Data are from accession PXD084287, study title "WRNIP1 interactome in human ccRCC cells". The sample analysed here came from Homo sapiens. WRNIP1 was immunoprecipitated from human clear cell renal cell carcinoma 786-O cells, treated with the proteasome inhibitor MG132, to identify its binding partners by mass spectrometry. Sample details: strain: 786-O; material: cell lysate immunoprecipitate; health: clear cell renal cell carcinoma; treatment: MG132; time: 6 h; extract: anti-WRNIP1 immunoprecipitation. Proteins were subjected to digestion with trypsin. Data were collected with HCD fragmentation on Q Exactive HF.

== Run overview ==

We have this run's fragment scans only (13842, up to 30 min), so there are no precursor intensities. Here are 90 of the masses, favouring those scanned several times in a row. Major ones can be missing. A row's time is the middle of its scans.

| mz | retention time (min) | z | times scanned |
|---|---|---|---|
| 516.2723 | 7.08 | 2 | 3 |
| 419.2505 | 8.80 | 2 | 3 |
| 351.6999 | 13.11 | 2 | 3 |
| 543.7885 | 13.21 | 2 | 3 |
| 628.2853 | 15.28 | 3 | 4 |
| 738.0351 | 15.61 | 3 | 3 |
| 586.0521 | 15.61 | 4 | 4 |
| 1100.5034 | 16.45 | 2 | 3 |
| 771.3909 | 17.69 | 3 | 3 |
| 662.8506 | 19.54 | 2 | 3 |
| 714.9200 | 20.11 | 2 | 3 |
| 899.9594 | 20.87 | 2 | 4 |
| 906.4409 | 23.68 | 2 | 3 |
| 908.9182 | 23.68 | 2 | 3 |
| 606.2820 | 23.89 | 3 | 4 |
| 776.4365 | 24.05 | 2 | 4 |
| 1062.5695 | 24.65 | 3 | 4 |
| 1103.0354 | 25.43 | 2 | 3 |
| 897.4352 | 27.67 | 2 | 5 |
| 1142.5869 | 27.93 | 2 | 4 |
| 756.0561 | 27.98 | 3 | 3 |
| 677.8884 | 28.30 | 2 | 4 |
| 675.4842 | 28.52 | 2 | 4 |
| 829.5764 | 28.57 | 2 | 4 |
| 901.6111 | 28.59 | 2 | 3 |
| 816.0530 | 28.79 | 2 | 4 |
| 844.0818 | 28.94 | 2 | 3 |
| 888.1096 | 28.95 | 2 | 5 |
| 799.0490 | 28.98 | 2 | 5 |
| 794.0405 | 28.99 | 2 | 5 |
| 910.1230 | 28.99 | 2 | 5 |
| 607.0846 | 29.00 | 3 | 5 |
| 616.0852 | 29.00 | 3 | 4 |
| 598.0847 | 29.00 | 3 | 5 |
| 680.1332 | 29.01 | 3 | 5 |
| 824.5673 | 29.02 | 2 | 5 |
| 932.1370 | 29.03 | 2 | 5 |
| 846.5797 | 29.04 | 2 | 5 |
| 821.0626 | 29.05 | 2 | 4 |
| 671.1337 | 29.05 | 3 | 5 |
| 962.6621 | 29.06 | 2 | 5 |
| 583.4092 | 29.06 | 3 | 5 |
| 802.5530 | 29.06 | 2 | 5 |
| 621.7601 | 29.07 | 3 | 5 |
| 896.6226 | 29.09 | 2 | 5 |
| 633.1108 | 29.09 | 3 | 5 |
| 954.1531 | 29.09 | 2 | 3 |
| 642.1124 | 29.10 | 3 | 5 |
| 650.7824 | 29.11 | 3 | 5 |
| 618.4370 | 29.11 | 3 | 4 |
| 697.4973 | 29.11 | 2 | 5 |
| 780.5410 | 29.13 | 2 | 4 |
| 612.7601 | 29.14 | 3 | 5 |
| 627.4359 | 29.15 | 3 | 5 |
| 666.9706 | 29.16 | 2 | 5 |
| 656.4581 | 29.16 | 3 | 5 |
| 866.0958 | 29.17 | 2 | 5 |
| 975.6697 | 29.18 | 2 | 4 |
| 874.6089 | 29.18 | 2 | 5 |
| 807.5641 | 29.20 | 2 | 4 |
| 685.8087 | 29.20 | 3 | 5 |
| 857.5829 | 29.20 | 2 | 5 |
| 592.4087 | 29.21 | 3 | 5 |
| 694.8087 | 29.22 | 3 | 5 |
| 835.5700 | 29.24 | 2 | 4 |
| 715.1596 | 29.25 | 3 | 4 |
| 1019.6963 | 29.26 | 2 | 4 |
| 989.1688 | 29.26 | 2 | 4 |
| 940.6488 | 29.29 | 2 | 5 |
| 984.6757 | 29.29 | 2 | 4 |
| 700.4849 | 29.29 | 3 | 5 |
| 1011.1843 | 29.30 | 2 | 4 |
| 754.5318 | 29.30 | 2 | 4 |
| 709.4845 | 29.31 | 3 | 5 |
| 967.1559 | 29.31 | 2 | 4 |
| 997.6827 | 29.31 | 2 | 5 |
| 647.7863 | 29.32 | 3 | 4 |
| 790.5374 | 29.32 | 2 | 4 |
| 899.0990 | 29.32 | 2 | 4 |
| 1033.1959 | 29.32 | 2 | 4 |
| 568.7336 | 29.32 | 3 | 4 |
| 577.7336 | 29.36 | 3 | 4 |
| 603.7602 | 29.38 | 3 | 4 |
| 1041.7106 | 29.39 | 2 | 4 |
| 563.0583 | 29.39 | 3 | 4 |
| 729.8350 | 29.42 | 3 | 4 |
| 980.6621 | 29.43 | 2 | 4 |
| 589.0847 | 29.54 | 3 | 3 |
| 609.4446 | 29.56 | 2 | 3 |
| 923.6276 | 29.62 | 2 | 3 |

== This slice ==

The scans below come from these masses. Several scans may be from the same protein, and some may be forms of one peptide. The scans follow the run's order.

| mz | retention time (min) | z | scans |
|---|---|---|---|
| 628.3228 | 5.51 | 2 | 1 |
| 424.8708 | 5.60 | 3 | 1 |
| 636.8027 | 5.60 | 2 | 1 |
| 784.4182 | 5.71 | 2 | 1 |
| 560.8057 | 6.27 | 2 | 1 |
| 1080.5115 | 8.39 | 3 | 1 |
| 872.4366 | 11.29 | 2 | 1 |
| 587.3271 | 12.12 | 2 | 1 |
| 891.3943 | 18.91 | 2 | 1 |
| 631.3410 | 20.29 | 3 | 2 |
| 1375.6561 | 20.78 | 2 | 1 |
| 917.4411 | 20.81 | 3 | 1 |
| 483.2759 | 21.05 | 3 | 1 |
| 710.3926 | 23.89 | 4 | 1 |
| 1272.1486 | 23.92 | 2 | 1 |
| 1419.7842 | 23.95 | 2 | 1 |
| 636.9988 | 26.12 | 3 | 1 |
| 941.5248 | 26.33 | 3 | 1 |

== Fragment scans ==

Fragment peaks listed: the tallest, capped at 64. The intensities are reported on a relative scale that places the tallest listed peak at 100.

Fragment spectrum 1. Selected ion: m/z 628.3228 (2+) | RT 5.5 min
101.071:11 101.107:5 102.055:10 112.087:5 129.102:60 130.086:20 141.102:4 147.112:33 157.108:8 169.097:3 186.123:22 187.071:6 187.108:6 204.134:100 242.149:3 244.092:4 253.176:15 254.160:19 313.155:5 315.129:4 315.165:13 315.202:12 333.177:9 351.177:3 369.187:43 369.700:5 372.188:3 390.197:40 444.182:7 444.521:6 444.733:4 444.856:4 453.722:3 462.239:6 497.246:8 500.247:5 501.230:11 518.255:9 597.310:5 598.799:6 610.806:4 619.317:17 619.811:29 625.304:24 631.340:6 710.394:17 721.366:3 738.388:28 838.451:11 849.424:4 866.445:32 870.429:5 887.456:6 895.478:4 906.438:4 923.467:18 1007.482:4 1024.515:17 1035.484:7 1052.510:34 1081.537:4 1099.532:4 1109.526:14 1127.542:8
Potential peptides:
1) RPDQQLQGEGK (confident)
From: SERPINE1 mRNA-binding protein 1 (SERBP1, Q8NC51)
Fragment matches:
204.134 y(2)
129.102 y(1)-H2O
369.187 b(3)
390.197 y(4)
1052.510 b(9)
147.112 y(1)
866.445 b(7)
619.811 parent-NH3 2+
738.388 b(6)
625.304 b(5)
186.123 y(2)-H2O
130.086 y(1)-NH3
254.160 b(2)
923.467 b(8)
1024.515 a(9)
619.317 parent-H2O 2+
710.394 a(6)
1109.526 b(10)
315.165 y(3)-H2O
838.451 a(7)
501.230 y(5)-NH3
101.071 imm. Q
102.055 imm. E
333.177 y(3)
518.255 y(5)
497.246 b(4)
1035.484 b(9)-NH3
187.071 int. GE
887.456 y(8)
187.108 y(2)-NH3
462.239 b(8) 2+
631.340 y(6)
870.429 y(8)-NH3
369.700 b(6) 2+
313.155 b(5) 2+
101.107 imm. K
112.087 imm. R-NH3
597.310 a(5)
500.247 y(5)-H2O
1099.532 y(10)
906.438 b(8)-NH3
1081.537 a(10)
315.129 int. QGE
244.092 int. DQ
849.424 b(7)-NH3
895.478 a(8)
372.188 y(4)-H2O
721.366 b(6)-NH3
453.722 b(8)-NH3 2+
351.177 b(3)-H2O
242.149 int. QL

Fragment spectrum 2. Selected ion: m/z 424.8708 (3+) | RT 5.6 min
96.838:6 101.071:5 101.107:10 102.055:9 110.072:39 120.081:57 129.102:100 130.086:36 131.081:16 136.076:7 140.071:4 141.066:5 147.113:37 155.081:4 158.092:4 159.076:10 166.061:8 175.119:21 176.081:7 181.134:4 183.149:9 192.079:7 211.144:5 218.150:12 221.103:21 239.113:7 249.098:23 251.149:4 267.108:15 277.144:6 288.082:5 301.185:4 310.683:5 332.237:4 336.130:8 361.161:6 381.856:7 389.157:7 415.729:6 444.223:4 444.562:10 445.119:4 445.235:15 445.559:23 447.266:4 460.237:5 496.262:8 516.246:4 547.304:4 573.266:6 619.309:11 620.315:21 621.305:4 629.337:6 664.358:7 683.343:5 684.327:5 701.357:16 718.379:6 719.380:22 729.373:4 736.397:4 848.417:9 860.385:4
Potential peptides:
1) EHSAFGDRPEK (confident)
From: Protein transport protein Sec16A (SEC16A, O15027)
Fragment matches:
129.102 y(1)-H2O
120.081 imm. F
110.072 imm. H
147.113 y(1)
130.086 y(1)-NH3
249.098 b(2)-H2O
701.357 y(6)
267.108 b(2)
101.107 imm. K
848.417 y(7)
102.055 a(1)
336.130 b(3)-H2O
381.856 y(10) 3+
239.113 a(2)
684.327 y(6)-NH3
683.343 y(6)-H2O
460.237 y(8) 2+

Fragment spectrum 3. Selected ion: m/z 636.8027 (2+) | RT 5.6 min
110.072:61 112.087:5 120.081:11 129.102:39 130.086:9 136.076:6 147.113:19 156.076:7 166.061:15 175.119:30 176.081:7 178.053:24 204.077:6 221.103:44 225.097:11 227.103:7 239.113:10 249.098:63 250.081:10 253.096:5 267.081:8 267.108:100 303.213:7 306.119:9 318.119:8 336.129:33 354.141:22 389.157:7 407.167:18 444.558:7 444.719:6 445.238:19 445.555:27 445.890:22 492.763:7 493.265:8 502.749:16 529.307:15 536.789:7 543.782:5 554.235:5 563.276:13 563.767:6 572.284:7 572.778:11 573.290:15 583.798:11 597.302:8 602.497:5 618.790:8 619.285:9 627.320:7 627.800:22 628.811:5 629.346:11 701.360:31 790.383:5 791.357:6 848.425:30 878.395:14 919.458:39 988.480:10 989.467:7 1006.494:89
Same neutral mass as scan 2, at another charge and at about the same time. Recurring here: scan 2's b(2), y(1), y(6) and y(7).
Potential peptides:
1) EHSAFGDRPEK (confident)
From: Protein transport protein Sec16A (SEC16A, O15027)
Fragment matches:
267.108 b(2)
1006.494 y(9)
249.098 b(2)-H2O
110.072 imm. H
129.102 y(1)-H2O
919.458 y(8)
336.129 b(3)-H2O
701.360 y(6)
848.425 y(7)
627.800 parent-H2O 2+
354.141 b(3)
147.113 y(1)
407.167 b(4)-H2O
529.307 y(4)
563.276 y(10)-H2O 2+
225.097 int. HS
120.081 imm. F
239.113 a(2)
988.480 y(9)-H2O
130.086 y(1)-NH3
227.103 int. PE
989.467 y(9)-NH3
572.284 y(10) 2+
563.767 y(10)-NH3 2+
554.235 b(5)-H2O
112.087 imm. R-NH3

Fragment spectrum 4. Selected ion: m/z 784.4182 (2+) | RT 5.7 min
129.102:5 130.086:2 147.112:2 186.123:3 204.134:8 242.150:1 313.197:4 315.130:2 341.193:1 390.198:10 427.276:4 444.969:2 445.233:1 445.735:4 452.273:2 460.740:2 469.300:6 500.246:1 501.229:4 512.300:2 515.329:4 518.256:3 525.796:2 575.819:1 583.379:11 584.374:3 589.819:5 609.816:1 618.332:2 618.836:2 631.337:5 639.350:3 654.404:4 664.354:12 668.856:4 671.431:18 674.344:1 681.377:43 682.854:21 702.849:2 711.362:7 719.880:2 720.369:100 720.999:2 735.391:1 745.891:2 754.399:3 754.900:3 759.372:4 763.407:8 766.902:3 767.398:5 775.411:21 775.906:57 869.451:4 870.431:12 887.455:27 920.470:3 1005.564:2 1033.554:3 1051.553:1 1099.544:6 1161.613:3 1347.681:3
Compared with scan 1, this peptide measures about 312.19 Da heavier. Recurring here: scan 1's y(1), y(2), y(4), y(5), y(6), y(8) and y(10). Moved by the same mass, divided by the ion's charge: scan 1's b(3) to 681.377 (b(6) here), b(6) 2+ to 525.796 (b(9) 2+ here), b(8) 2+ to 618.332 (b(11) 2+ here).
Potential peptides:
1) VGRRPDQQLQGEGK (confident)
From: SERPINE1 mRNA-binding protein 1 (SERBP1, Q8NC51)
Fragment matches:
775.906 parent-NH3 2+
681.377 b(6)
887.455 y(8)
775.411 parent-H2O 2+
682.854 b(12) 2+
870.431 y(8)-NH3
664.354 b(6)-NH3
390.198 y(4)
204.134 y(2)
711.362 b(13) 2+
469.300 b(4)
1099.544 y(10)
129.102 a(2)
589.819 b(10) 2+
631.337 y(6)
869.451 y(8)-H2O
313.197 b(3)
501.229 y(5)-NH3
186.123 y(2)-H2O
518.256 y(5)
1161.613 b(10)-NH3
920.470 b(8)-NH3
1033.554 b(9)-NH3
1347.681 b(12)-NH3
147.112 y(1)
618.836 b(11) 2+ iso1
315.130 int. QGE
452.273 b(4)-NH3
618.332 b(11) 2+
525.796 b(9) 2+
460.740 b(8)-NH3 2+
130.086 y(1)-NH3
702.849 b(13)-NH3 2+
609.816 b(11)-NH3 2+
242.150 int. QL
674.344 b(12)-NH3 2+
500.246 y(5)-H2O

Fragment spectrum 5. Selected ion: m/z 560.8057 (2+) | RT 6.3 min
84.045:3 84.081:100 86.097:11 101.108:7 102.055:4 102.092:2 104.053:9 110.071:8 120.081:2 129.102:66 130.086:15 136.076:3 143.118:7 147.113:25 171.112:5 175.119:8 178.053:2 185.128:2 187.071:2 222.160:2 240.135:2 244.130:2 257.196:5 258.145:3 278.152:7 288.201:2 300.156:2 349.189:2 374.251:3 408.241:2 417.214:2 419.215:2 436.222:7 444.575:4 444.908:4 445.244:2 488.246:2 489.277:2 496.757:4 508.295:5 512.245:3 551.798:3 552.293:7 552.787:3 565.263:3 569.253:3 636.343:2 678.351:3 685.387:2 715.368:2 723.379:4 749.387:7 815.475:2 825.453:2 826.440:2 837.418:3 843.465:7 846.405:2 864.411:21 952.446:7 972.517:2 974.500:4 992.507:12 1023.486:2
Potential peptides:
1) KKDALESAMK (confident)
From: Protein transport protein Sec16A (SEC16A, O15027)
Fragment matches:
84.081 imm. K-NH3
129.102 y(1)-H2O
147.113 y(1)
864.411 y(8)
130.086 y(1)-NH3
992.507 y(9)
86.097 imm. L/I
104.053 imm. M
101.108 a(1)
278.152 y(2)
749.387 y(7)
552.293 parent-NH3 2+
436.222 y(4)
257.196 b(2)
102.055 imm. E
974.500 b(9)
496.757 y(9) 2+
678.351 y(6)
551.798 parent-H2O 2+
565.263 y(5)
84.045 imm. E-H2O
488.246 y(9)-NH3 2+
846.405 y(8)-H2O
349.189 y(3)
825.453 b(8)-H2O
685.387 b(6)
300.156 int. DAL

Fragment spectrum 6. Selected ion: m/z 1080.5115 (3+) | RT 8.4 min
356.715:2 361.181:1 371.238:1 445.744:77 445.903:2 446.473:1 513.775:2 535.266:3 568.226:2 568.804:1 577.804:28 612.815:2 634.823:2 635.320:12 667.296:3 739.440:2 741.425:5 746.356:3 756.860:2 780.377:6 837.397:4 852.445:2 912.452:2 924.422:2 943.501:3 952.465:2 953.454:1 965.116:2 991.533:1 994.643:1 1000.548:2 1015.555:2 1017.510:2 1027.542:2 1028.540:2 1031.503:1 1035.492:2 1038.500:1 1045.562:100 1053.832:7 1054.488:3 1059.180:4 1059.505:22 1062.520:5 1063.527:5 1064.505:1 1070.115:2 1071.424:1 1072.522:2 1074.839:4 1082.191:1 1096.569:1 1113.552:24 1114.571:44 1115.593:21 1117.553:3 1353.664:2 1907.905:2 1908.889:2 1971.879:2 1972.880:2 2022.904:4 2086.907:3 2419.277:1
Potential peptides:
1) RPQYSNPPVQGEVM(+15.99)EGADNQGAGEQGRPVR (probable)
From: Y-box-binding protein 1 (YBX1, P67809)
Fragment matches:
577.804 y(11) 2+
1059.180 parent-CH4SO 3+
1074.839 parent-NH3 3+
746.356 b(6)
1972.880 b(18) iso1
513.775 y(10) 2+
612.815 b(11) 2+
356.715 y(6) 2+
1353.664 b(12)
1971.879 b(18)
634.823 y(12) 2+
371.238 y(3)
568.804 y(11)-H2O 2+

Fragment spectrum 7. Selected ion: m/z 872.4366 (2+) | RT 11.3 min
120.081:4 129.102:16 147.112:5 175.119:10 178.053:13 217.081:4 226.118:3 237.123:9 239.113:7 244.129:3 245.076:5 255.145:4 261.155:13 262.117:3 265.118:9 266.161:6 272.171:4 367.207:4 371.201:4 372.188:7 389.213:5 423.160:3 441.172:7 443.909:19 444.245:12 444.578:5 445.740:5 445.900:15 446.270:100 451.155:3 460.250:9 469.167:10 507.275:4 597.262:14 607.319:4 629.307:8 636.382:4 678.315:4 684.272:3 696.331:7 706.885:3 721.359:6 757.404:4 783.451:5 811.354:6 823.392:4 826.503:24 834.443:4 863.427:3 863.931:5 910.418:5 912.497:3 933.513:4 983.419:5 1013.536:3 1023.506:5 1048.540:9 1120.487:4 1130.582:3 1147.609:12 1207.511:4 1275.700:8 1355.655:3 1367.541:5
Potential peptides:
1) DDTHKVDVINFAQNK (confident)
From: Protein transport protein Sec16A (SEC16A, O15027)
Fragment matches:
129.102 y(1)-H2O
597.262 b(5)
261.155 y(2)
1147.609 y(10)
469.167 b(4)
460.250 y(4)
1048.540 y(9)
1275.700 y(11)
441.172 a(4)
696.331 b(6)
372.188 y(3)-NH3
721.359 y(6)
811.354 b(7)
389.213 y(3)
910.418 b(8)
863.931 parent-H2O 2+ iso1
147.112 y(1)
1023.506 b(9)
678.315 b(6)-H2O
757.404 y(13) 2+
834.443 y(7)
120.081 imm. F
607.319 y(5)
933.513 y(8)
371.201 y(3)-H2O
367.207 int. THK
244.129 y(2)-NH3
1355.655 b(12)
451.155 b(4)-H2O
706.885 y(12) 2+
863.427 parent-H2O 2+
1130.582 y(10)-NH3

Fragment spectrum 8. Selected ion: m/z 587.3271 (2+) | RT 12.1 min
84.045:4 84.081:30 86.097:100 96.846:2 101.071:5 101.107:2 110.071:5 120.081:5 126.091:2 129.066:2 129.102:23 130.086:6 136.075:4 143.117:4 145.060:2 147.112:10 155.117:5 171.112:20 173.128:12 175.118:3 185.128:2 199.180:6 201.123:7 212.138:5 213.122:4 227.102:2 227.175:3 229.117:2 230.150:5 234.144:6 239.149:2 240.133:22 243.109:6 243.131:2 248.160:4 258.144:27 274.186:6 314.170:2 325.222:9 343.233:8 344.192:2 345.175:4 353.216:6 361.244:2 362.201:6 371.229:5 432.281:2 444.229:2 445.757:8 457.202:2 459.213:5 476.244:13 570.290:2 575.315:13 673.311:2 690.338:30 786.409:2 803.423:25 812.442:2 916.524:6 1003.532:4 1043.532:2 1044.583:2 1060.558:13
Potential peptides:
1) IGSLIDVNQSK (confident)
From: Protein mago nashi homolog 2 (MAGOHB, Q96A72) (or a close relative)
Fragment matches:
86.097 imm. L/I
690.338 y(6)
84.081 imm. K-NH3
258.144 b(3)
803.423 y(7)
129.102 y(1)-H2O
240.133 b(3)-H2O
171.112 b(2)
1060.558 y(10)
575.315 y(5)
476.244 y(4)
173.128 int. SL-CO
147.112 y(1)
343.233 a(4)
201.123 int. SL
353.216 b(4)-H2O
199.180 int. LI-CO
243.109 int. NQ
234.144 y(2)
130.086 y(1)-NH3
362.201 y(3)
371.229 b(4)
459.213 y(4)-NH3
230.150 a(3)
101.071 imm. Q
84.045 imm. Q-NH3
143.117 a(2)
345.175 y(3)-NH3
1003.532 y(9)
227.175 int. LI
344.192 y(3)-H2O
145.060 int. GS
101.107 imm. K
812.442 b(8)
457.202 int. DVNQ
673.311 y(6)-NH3
1043.532 y(10)-NH3
229.117 int. ID

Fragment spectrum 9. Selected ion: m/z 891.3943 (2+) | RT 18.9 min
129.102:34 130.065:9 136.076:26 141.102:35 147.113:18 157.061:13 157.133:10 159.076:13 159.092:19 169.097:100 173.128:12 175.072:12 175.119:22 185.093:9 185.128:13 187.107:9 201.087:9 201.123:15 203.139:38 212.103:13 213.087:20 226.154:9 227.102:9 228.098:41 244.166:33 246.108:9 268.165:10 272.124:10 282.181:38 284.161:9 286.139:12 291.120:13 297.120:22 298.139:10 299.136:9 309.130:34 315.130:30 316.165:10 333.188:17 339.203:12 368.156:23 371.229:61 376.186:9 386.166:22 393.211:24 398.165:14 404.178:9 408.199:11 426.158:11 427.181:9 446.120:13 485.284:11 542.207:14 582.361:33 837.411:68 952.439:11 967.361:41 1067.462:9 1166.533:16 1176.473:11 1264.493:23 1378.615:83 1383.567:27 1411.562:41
Potential peptides:
1) SSASAPDVDDPEAFPALA + a sodium ion in place of a proton (+21.982 Da) (site open) (probable)
From: SERPINE1 mRNA-binding protein 1 (SERBP1, Q8NC51)
Fragment matches:
1378.615 y(13)
371.229 y(4)
967.361 b(10)
228.098 b(3)-H2O
1411.562 b(14)
203.139 y(2)
282.181 int. PAL
315.130 b(4)-H2O
1383.567 a(14)
1264.493 b(13)
386.166 b(5)-H2O
1166.533 y(11)
157.061 b(2)-H2O
185.128 y(2)-H2O
175.072 b(2)
298.139 int. PEA
316.165 int. AFP
376.186 a(5)
246.108 b(3)
1067.462 y(10)
404.178 b(5)

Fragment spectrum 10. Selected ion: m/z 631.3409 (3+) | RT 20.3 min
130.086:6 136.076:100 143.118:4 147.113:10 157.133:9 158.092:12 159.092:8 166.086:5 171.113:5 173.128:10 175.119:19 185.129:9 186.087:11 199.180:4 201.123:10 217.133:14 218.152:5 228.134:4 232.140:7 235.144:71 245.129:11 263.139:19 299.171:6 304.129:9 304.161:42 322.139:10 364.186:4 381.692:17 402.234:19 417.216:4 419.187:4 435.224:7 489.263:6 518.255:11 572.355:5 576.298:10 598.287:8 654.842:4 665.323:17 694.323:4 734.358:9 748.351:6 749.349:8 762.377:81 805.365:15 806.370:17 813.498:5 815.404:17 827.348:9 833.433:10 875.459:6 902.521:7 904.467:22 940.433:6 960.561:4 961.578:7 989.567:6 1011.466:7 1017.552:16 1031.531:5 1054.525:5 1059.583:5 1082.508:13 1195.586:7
Potential peptides:
1) KYAWQGVALLPFVDER (confident)
From: 5'-3' exoribonuclease 2 (XRN2, Q9H0D6)
Fragment matches:
136.076 imm. Y
762.377 y(6)
304.161 y(2)
904.467 b(8)
175.119 y(1)
665.323 y(5)
381.692 y(6) 2+
1017.552 b(9)
217.133 int. PF-CO
158.092 y(1)-NH3
518.255 y(4)
186.087 int. QG
245.129 int. PF
833.433 b(7)
185.129 int. AL
734.358 b(6)
157.133 int. AL-CO
159.092 imm. W
875.459 y(7)
171.113 int. VA
1059.583 y(9)
143.118 int. VA-CO
419.187 y(3)
417.216 b(7) 2+
228.134 int. GVA

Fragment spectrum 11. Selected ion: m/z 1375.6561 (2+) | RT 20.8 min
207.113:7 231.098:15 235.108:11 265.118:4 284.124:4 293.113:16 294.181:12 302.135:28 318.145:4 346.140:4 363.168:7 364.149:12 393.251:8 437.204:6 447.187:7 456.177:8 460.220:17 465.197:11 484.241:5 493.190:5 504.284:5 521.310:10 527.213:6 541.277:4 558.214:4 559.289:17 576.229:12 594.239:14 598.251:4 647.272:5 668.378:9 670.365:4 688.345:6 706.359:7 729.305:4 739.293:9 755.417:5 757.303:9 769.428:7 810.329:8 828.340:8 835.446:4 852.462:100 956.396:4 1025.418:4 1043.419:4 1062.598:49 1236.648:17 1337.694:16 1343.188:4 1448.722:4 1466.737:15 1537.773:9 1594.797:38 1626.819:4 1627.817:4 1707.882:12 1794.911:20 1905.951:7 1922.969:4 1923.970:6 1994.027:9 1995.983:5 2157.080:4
Potential peptides:
1) TEAYEYAQSLGAETC(+71.04)PLPSFQVFK (probable)
From: Protein transport protein Sec16A (SEC16A, O15027)
Fragment matches:
852.462 y(7)
1062.598 y(9)
1594.797 y(14)
302.135 b(3)
1794.911 y(16)
559.289 int. PSFQV
460.220 int. PSFQ
1236.648 y(10)
1337.694 y(11)
293.113 int. YE
1466.737 y(12)
231.098 b(2)
594.239 b(5)
364.149 int. EAY
576.229 b(5)-H2O
1707.882 y(15)
294.181 y(2)
465.197 b(4)
235.108 int. AY
521.310 y(4)
1537.773 y(13)
757.303 b(6)
739.293 b(6)-H2O
668.378 y(5)
1994.027 y(18)
810.329 b(7)-H2O
456.177 int. YEY
828.340 b(7)
393.251 y(3)
363.168 int. YAQ
447.187 b(4)-H2O
1905.951 y(17)-NH3
207.113 int. AY-CO
706.359 int. PSFQVF
437.204 a(4)
1923.970 y(17) iso1
527.213 int. AYEY
755.417 y(6)
504.284 y(4)-NH3
493.190 int. EAYE
284.124 b(3)-H2O
1922.969 y(17)
956.396 b(8)
1025.418 b(9)-H2O
835.446 y(7)-NH3
346.140 int. EAY-H2O
265.118 int. YE-CO
1448.722 y(12)-H2O
2157.080 y(19)
729.305 a(6)

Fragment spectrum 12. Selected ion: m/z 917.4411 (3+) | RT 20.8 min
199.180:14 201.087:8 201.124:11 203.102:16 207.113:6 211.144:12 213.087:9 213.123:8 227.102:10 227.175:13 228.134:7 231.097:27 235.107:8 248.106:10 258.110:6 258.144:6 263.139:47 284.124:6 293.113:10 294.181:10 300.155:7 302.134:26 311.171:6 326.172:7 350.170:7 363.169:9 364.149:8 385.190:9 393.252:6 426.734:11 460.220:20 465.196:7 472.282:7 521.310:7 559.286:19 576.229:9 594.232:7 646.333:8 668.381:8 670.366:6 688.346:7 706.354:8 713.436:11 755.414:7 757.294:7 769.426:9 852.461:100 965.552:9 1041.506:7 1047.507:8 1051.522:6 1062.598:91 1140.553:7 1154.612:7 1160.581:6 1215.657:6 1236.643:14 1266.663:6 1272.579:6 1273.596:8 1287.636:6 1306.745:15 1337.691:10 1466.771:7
The same neutral mass as scan 11, in a different charge state and at about the same time. The peaks in common include scan 11's y(3), y(4), y(5), y(6), y(7), y(9), y(10) and y(11).
Potential peptides:
1) TEAYEYAQSLGAETC(+71.04)PLPSFQVFK (probable)
From: Protein transport protein Sec16A (SEC16A, O15027)
Fragment matches:
852.461 y(7)
1062.598 y(9)
231.097 b(2)
302.134 b(3)
460.220 int. PSFQ
559.286 int. PSFQV
203.102 a(2)
1236.643 y(10)
211.144 int. PL
201.124 int. SL
426.734 y(7) 2+
1337.691 y(11)
293.113 int. YE
294.181 y(2)
965.552 y(8)
213.087 b(2)-H2O
385.190 int. C(+71.04)PL
363.169 int. YAQ
576.229 b(5)-H2O
201.087 int. EA
668.381 y(5)
235.107 int. AY
706.354 int. PSFQVF
364.149 int. EAY
521.310 y(4)
757.294 b(6)
228.134 int. QV
755.414 y(6)
465.196 b(4)
258.110 int. GAE
207.113 int. AY-CO
393.252 y(3)
258.144 int. SLG
284.124 b(3)-H2O

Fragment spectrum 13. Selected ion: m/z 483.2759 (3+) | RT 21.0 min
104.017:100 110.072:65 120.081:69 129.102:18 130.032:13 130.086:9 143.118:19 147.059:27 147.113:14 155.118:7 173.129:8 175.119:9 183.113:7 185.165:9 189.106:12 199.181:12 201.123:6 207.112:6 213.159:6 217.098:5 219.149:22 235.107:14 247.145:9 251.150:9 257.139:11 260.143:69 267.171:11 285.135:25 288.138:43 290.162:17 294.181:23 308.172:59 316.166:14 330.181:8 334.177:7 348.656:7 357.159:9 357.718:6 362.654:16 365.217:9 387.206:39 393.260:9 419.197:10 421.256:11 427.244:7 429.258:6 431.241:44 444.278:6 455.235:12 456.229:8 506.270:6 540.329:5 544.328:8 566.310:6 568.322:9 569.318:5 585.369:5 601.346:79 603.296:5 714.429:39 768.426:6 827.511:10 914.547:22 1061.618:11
Potential peptides:
1) C(+71.04)LVFSLIGLHFK (likely)
From: Protein mago nashi homolog 2 (MAGOHB, Q96A72) (or a close relative), if the peptide is right
Fragment matches:
601.346 y(5)
260.143 a(2)
120.081 imm. F
110.072 imm. H
308.172 int. GLH
431.241 y(3)
288.138 b(2)
714.429 y(6)
387.206 b(3)
147.059 a(1)
285.135 int. HF
294.181 y(2)
219.149 int. VF-CO
914.547 y(8)
129.102 y(1)-H2O
147.113 y(1)
316.166 int. VFS-H2O
235.107 int. FS
1061.618 y(9)
257.139 int. HF-CO
421.256 int. IGLH
827.511 y(7)
130.086 y(1)-NH3
247.145 int. VF
251.150 int. LH
185.165 int. LV-CO
544.328 y(4)
173.129 int. SL-CO
183.113 int. SL-H2O
334.177 int. VFS
207.112 int. FS-CO
201.123 int. SL
213.159 int. LV
357.718 y(6) 2+
217.098 int. FS-H2O
603.296 b(5)-H2O

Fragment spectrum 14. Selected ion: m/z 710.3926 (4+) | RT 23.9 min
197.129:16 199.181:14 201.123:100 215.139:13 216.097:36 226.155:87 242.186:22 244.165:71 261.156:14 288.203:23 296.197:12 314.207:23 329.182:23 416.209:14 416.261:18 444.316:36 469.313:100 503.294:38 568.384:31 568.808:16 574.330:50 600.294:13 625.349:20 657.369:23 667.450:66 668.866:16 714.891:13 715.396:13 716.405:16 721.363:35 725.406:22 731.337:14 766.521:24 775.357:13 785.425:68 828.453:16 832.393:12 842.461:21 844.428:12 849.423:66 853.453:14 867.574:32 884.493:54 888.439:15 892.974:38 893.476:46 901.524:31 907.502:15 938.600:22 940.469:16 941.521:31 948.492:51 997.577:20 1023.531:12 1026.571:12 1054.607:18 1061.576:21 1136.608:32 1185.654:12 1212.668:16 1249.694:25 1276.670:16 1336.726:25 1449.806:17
Potential peptides:
1) SILTQPHLYSPVLISQLVQM(+15.99)ASQLR (confident)
From: Protein transport protein Sec16A (SEC16A, O15027)
Fragment matches:
201.123 b(2)
785.425 y(7)-CH4SO
849.423 y(7)
884.493 y(16)-H2O 2+
948.492 y(8)
574.330 y(5)
503.294 y(4)
721.363 y(6)
1336.726 b(12)
314.207 b(3)
329.182 int. ISQ
657.369 y(6)-CH4SO
288.203 y(2)
725.406 b(13) 2+
1061.576 y(9)
842.461 y(22) 3+
997.577 y(9)-CH4SO
416.261 y(3)
1449.806 b(13)
1276.670 y(11)
668.866 b(12) 2+
716.405 b(13)-H2O 2+
1212.668 y(11)-CH4SO
416.209 y(7)-H2O 2+
296.197 b(3)-H2O
832.393 y(7)-NH3

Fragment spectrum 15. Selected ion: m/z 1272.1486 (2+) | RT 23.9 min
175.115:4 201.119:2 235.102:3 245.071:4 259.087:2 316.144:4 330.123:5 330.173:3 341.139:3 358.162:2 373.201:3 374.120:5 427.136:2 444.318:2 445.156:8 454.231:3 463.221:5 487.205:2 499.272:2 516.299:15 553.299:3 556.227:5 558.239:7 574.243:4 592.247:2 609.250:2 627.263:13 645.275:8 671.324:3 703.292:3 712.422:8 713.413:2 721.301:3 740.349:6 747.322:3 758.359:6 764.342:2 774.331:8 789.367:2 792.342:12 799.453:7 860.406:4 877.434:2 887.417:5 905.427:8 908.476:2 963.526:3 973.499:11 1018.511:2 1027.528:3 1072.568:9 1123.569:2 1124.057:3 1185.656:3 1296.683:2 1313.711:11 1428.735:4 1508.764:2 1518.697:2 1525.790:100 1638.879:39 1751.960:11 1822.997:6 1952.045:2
Potential peptides:
1) FSLDEEAILPDQIVC(+71.04)SPVPMLR (probable)
From: 5'-3' exoribonuclease 2 (XRN2, Q9H0D6)
Fragment matches:
1525.790 y(13)
1638.879 y(14)
516.299 y(4)
792.342 b(7)
1313.711 y(11)
1751.960 y(15)
973.499 y(8)
1072.568 y(9)
445.156 int. DEEA
774.331 b(7)-H2O
905.427 b(8)
712.422 y(6)
799.453 y(7)
1822.997 y(16)
374.120 int. DEE
463.221 b(4)
887.417 b(8)-H2O
1428.735 y(12)
454.231 int. LPDQ
1185.656 y(10)
703.292 b(6)-H2O
721.301 b(6)
553.299 int. PDQIV
499.272 y(4)-NH3
877.434 a(8)
1296.683 y(11)-NH3
1508.764 y(13)-NH3
1018.511 b(9)
1952.045 y(17)
487.205 int. LDEE
358.162 int. LDE

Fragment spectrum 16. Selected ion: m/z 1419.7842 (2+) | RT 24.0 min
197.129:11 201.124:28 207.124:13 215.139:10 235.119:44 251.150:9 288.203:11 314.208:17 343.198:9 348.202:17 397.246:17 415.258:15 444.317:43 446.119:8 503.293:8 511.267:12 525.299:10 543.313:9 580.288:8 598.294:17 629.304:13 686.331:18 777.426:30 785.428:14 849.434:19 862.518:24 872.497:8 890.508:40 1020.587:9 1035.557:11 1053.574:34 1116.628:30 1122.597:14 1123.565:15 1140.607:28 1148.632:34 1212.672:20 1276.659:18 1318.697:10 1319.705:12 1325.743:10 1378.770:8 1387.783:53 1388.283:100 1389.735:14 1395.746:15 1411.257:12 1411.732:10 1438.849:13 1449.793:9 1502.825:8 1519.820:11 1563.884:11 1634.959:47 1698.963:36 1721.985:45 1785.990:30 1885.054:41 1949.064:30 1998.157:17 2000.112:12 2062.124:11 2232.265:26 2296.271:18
The same neutral mass as scan 14, at another charge and at about the same time. Recurring here: that scan's b(2), b(3), b(13), y(2), y(4), y(7) and y(11).
Potential peptides:
1) SILTQPHLYSPVLISQLVQM(+15.99)ASQLR (confident)
From: Protein transport protein Sec16A (SEC16A, O15027)
Fragment matches:
1388.283 parent-CH4SO 2+ iso1
1387.783 parent-CH4SO 2+
1634.959 y(15)-CH4SO
1721.985 y(16)-CH4SO
235.119 int. PH
1885.054 y(17)-CH4SO
890.508 b(8)
1698.963 y(15)
1053.574 b(9)
1148.632 y(20) 2+
1116.628 y(20)-CH4SO 2+
1785.990 y(16)
1949.064 y(17)
777.426 b(7)
201.124 b(2)
1140.607 b(10)
2232.265 y(20)-CH4SO
862.518 a(8)
1212.672 y(21) 2+
849.434 y(7)
2296.271 y(20)
1276.659 y(11)
314.208 b(3)
598.294 int. PHLYS
348.202 int. PHL
397.246 b(4)-H2O
415.258 b(4)
1123.565 b(10)-NH3
785.428 y(7)-CH4SO
1122.597 b(10)-H2O
1389.735 y(12)
207.124 int. PH-CO
1411.257 parent-NH3 2+
511.267 int. PHLY
1319.705 y(23) 2+
197.129 int. PV
2062.124 y(18)
1035.557 b(9)-H2O
288.203 y(2)
215.139 int. LT
525.299 b(5)-H2O
1318.697 b(12)-H2O
343.198 int. LTQ
1449.793 b(13)
543.313 b(5)
251.150 int. HL
872.497 b(8)-H2O
1502.825 y(13)
503.293 y(4)

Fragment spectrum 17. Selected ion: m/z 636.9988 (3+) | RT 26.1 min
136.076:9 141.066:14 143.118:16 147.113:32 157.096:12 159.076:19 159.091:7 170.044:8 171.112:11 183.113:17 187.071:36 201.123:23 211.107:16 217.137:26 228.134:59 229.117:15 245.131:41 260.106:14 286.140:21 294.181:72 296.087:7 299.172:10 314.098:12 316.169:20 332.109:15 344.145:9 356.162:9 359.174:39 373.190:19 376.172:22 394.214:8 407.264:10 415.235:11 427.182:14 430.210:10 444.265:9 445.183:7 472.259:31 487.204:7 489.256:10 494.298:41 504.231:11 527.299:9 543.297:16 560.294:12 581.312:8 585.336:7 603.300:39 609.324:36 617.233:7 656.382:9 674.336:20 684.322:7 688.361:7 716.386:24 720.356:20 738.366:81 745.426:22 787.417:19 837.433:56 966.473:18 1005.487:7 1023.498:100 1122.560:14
Potential peptides:
1) VQMIMLAVGEVEDSIFK (confident)
From: 5'-3' exoribonuclease 2 (XRN2, Q9H0D6)
Fragment matches:
1023.498 y(9)
738.366 y(6)
294.181 y(2)
228.134 b(2)
837.433 y(7)
494.298 y(4)
245.131 int. MI
603.300 b(5)
359.174 b(3)
187.071 int. GE
609.324 y(5)
147.113 y(1)
472.259 b(4)
217.137 int. MI-CO
716.386 b(6)
201.123 int. SI
376.172 int. MIM
286.140 int. VGE
720.356 y(6)-H2O
316.169 int. MLA
373.190 int. QMI
787.417 b(7)
159.076 int. GE-CO
966.473 y(8)
183.113 int. SI-H2O
143.118 int. AV-CO
211.107 b(2)-NH3
332.109 int. EDS
229.117 int. EV
1122.560 y(10)
260.106 int. QM
314.098 int. EDS-H2O
157.096 int. VG
171.112 int. AV
504.231 int. QMIM
415.235 int. MLAV
489.256 int. MIML
407.264 y(3)
344.145 int. VED
444.265 a(4)
1005.487 y(9)-H2O

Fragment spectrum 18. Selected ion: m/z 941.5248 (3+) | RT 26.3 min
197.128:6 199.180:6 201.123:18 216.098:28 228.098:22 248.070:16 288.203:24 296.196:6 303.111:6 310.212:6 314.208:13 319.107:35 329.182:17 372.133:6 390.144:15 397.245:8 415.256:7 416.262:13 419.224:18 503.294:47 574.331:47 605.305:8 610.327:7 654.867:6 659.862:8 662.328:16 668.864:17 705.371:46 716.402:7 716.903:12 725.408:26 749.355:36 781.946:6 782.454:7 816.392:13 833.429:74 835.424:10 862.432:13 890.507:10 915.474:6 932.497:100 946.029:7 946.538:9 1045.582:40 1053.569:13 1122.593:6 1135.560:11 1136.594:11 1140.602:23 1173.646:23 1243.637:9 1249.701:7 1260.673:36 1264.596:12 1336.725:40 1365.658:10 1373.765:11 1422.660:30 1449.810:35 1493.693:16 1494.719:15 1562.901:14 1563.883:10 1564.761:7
Relative to scan 14, this peptide measures about 15.99 Da lighter. Shared peaks include that scan's b(12), b(12) 2+, b(13), b(13) 2+, y(2), y(3), y(4) and y(5). Shifted by that mass: that scan's y(6) to 705.371, y(7) to 833.429, y(8) to 932.497, y(9) to 1045.582, y(11) to 1260.673.
Potential peptides:
1) SILTQPHLYSPVLISQLVQMASQLR (confident)
From: Protein transport protein Sec16A (SEC16A, O15027)
Fragment matches:
932.497 y(8)
833.429 y(7)
574.331 y(5)
503.294 y(4)
705.371 y(6)
1045.582 y(9)
1336.725 b(12)
1260.673 y(11)
1449.810 b(13)
216.098 int. SQ
725.408 b(13) 2+
288.203 y(2)
1140.602 b(10)
1173.646 y(10)
201.123 b(2)
329.182 int. ISQ
668.864 b(12) 2+
1562.901 b(14)
314.208 b(3)
1053.569 b(9)
416.262 y(3)
1373.765 y(12)
890.507 b(8)
1243.637 y(11)-NH3
659.862 b(12)-H2O 2+
397.245 b(4)-H2O
415.256 b(4)
782.454 b(14) 2+ iso1
610.327 b(11)-H2O 2+
716.402 b(13)-H2O 2+
915.474 y(8)-NH3
1122.593 b(10)-H2O
296.196 b(3)-H2O
197.128 int. PV
781.946 b(14) 2+
310.212 int. PVL
Further peaks fit a co-eluting peptide: SC(+57.02)AAAGTEC(+57.02)LISGWGNTK, charge 2, m/z 941.92; its peaks: b(2) 248.070, b(3) 319.107, b(4) 390.144, y(4) 419.224, y(5) 605.305, y(6) 662.328, y(7) 749.355, y(10) 1135.560, y(11) 1264.596, y(13) 1422.660

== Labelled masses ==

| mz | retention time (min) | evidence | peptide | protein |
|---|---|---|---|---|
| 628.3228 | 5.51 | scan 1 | RPDQQLQGEGK | SERBP1 |
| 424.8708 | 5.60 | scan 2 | EHSAFGDRPEK | SEC16A |
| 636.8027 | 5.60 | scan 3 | EHSAFGDRPEK | SEC16A |
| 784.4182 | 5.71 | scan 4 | VGRRPDQQLQGEGK | SERBP1 |
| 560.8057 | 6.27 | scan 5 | KKDALESAMK | SEC16A |
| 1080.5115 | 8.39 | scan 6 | RPQYSNPPVQGEVM(+15.99)EGADNQGAGEQGRPVR | YBX1 |
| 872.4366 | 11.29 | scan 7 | DDTHKVDVINFAQNK | SEC16A |
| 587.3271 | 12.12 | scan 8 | IGSLIDVNQSK | MAGOHB (or a close relative) |
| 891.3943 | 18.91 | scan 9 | SSASAPDVDDPEAFPALA and a sodium ion in place of a proton (+21.982 Da), position not fixed by the fragments | SERBP1 |
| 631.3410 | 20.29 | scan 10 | KYAWQGVALLPFVDER | XRN2 |
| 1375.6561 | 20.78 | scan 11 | TEAYEYAQSLGAETC(+71.04)PLPSFQVFK | SEC16A |
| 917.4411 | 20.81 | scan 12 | TEAYEYAQSLGAETC(+71.04)PLPSFQVFK | SEC16A |
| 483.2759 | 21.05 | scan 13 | C(+71.04)LVFSLIGLHFK (uncertain) | MAGOHB (or a close relative), if the peptide is right |
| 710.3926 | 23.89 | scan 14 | SILTQPHLYSPVLISQLVQM(+15.99)ASQLR | SEC16A |
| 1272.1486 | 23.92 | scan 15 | FSLDEEAILPDQIVC(+71.04)SPVPMLR | XRN2 |
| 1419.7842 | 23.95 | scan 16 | SILTQPHLYSPVLISQLVQM(+15.99)ASQLR | SEC16A |
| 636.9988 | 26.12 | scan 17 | VQMIMLAVGEVEDSIFK | XRN2 |
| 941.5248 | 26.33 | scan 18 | SILTQPHLYSPVLISQLVQMASQLR | SEC16A |

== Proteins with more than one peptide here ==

- Scans 1, 4 and 9: 3 peptides of SERPINE1 mRNA-binding protein 1 (SERBP1, Q8NC51). These scans cover residues 109-122 and 391-408 of its 408 residues.
- Scans 2, 3, 5, 7, 11, 12, 14, 16 and 18: 5 peptides of Protein transport protein Sec16A (SEC16A, O15027). These scans cover residues 1303-1313, 1504-1518, 1630-1639, 1783-1806 and 1832-1856 of its 2357 residues.
- Scans 10, 15 and 17: 3 peptides of 5'-3' exoribonuclease 2 (XRN2, Q9H0D6). These scans cover residues 389-405, 641-656 and 722-743 of its 950 residues.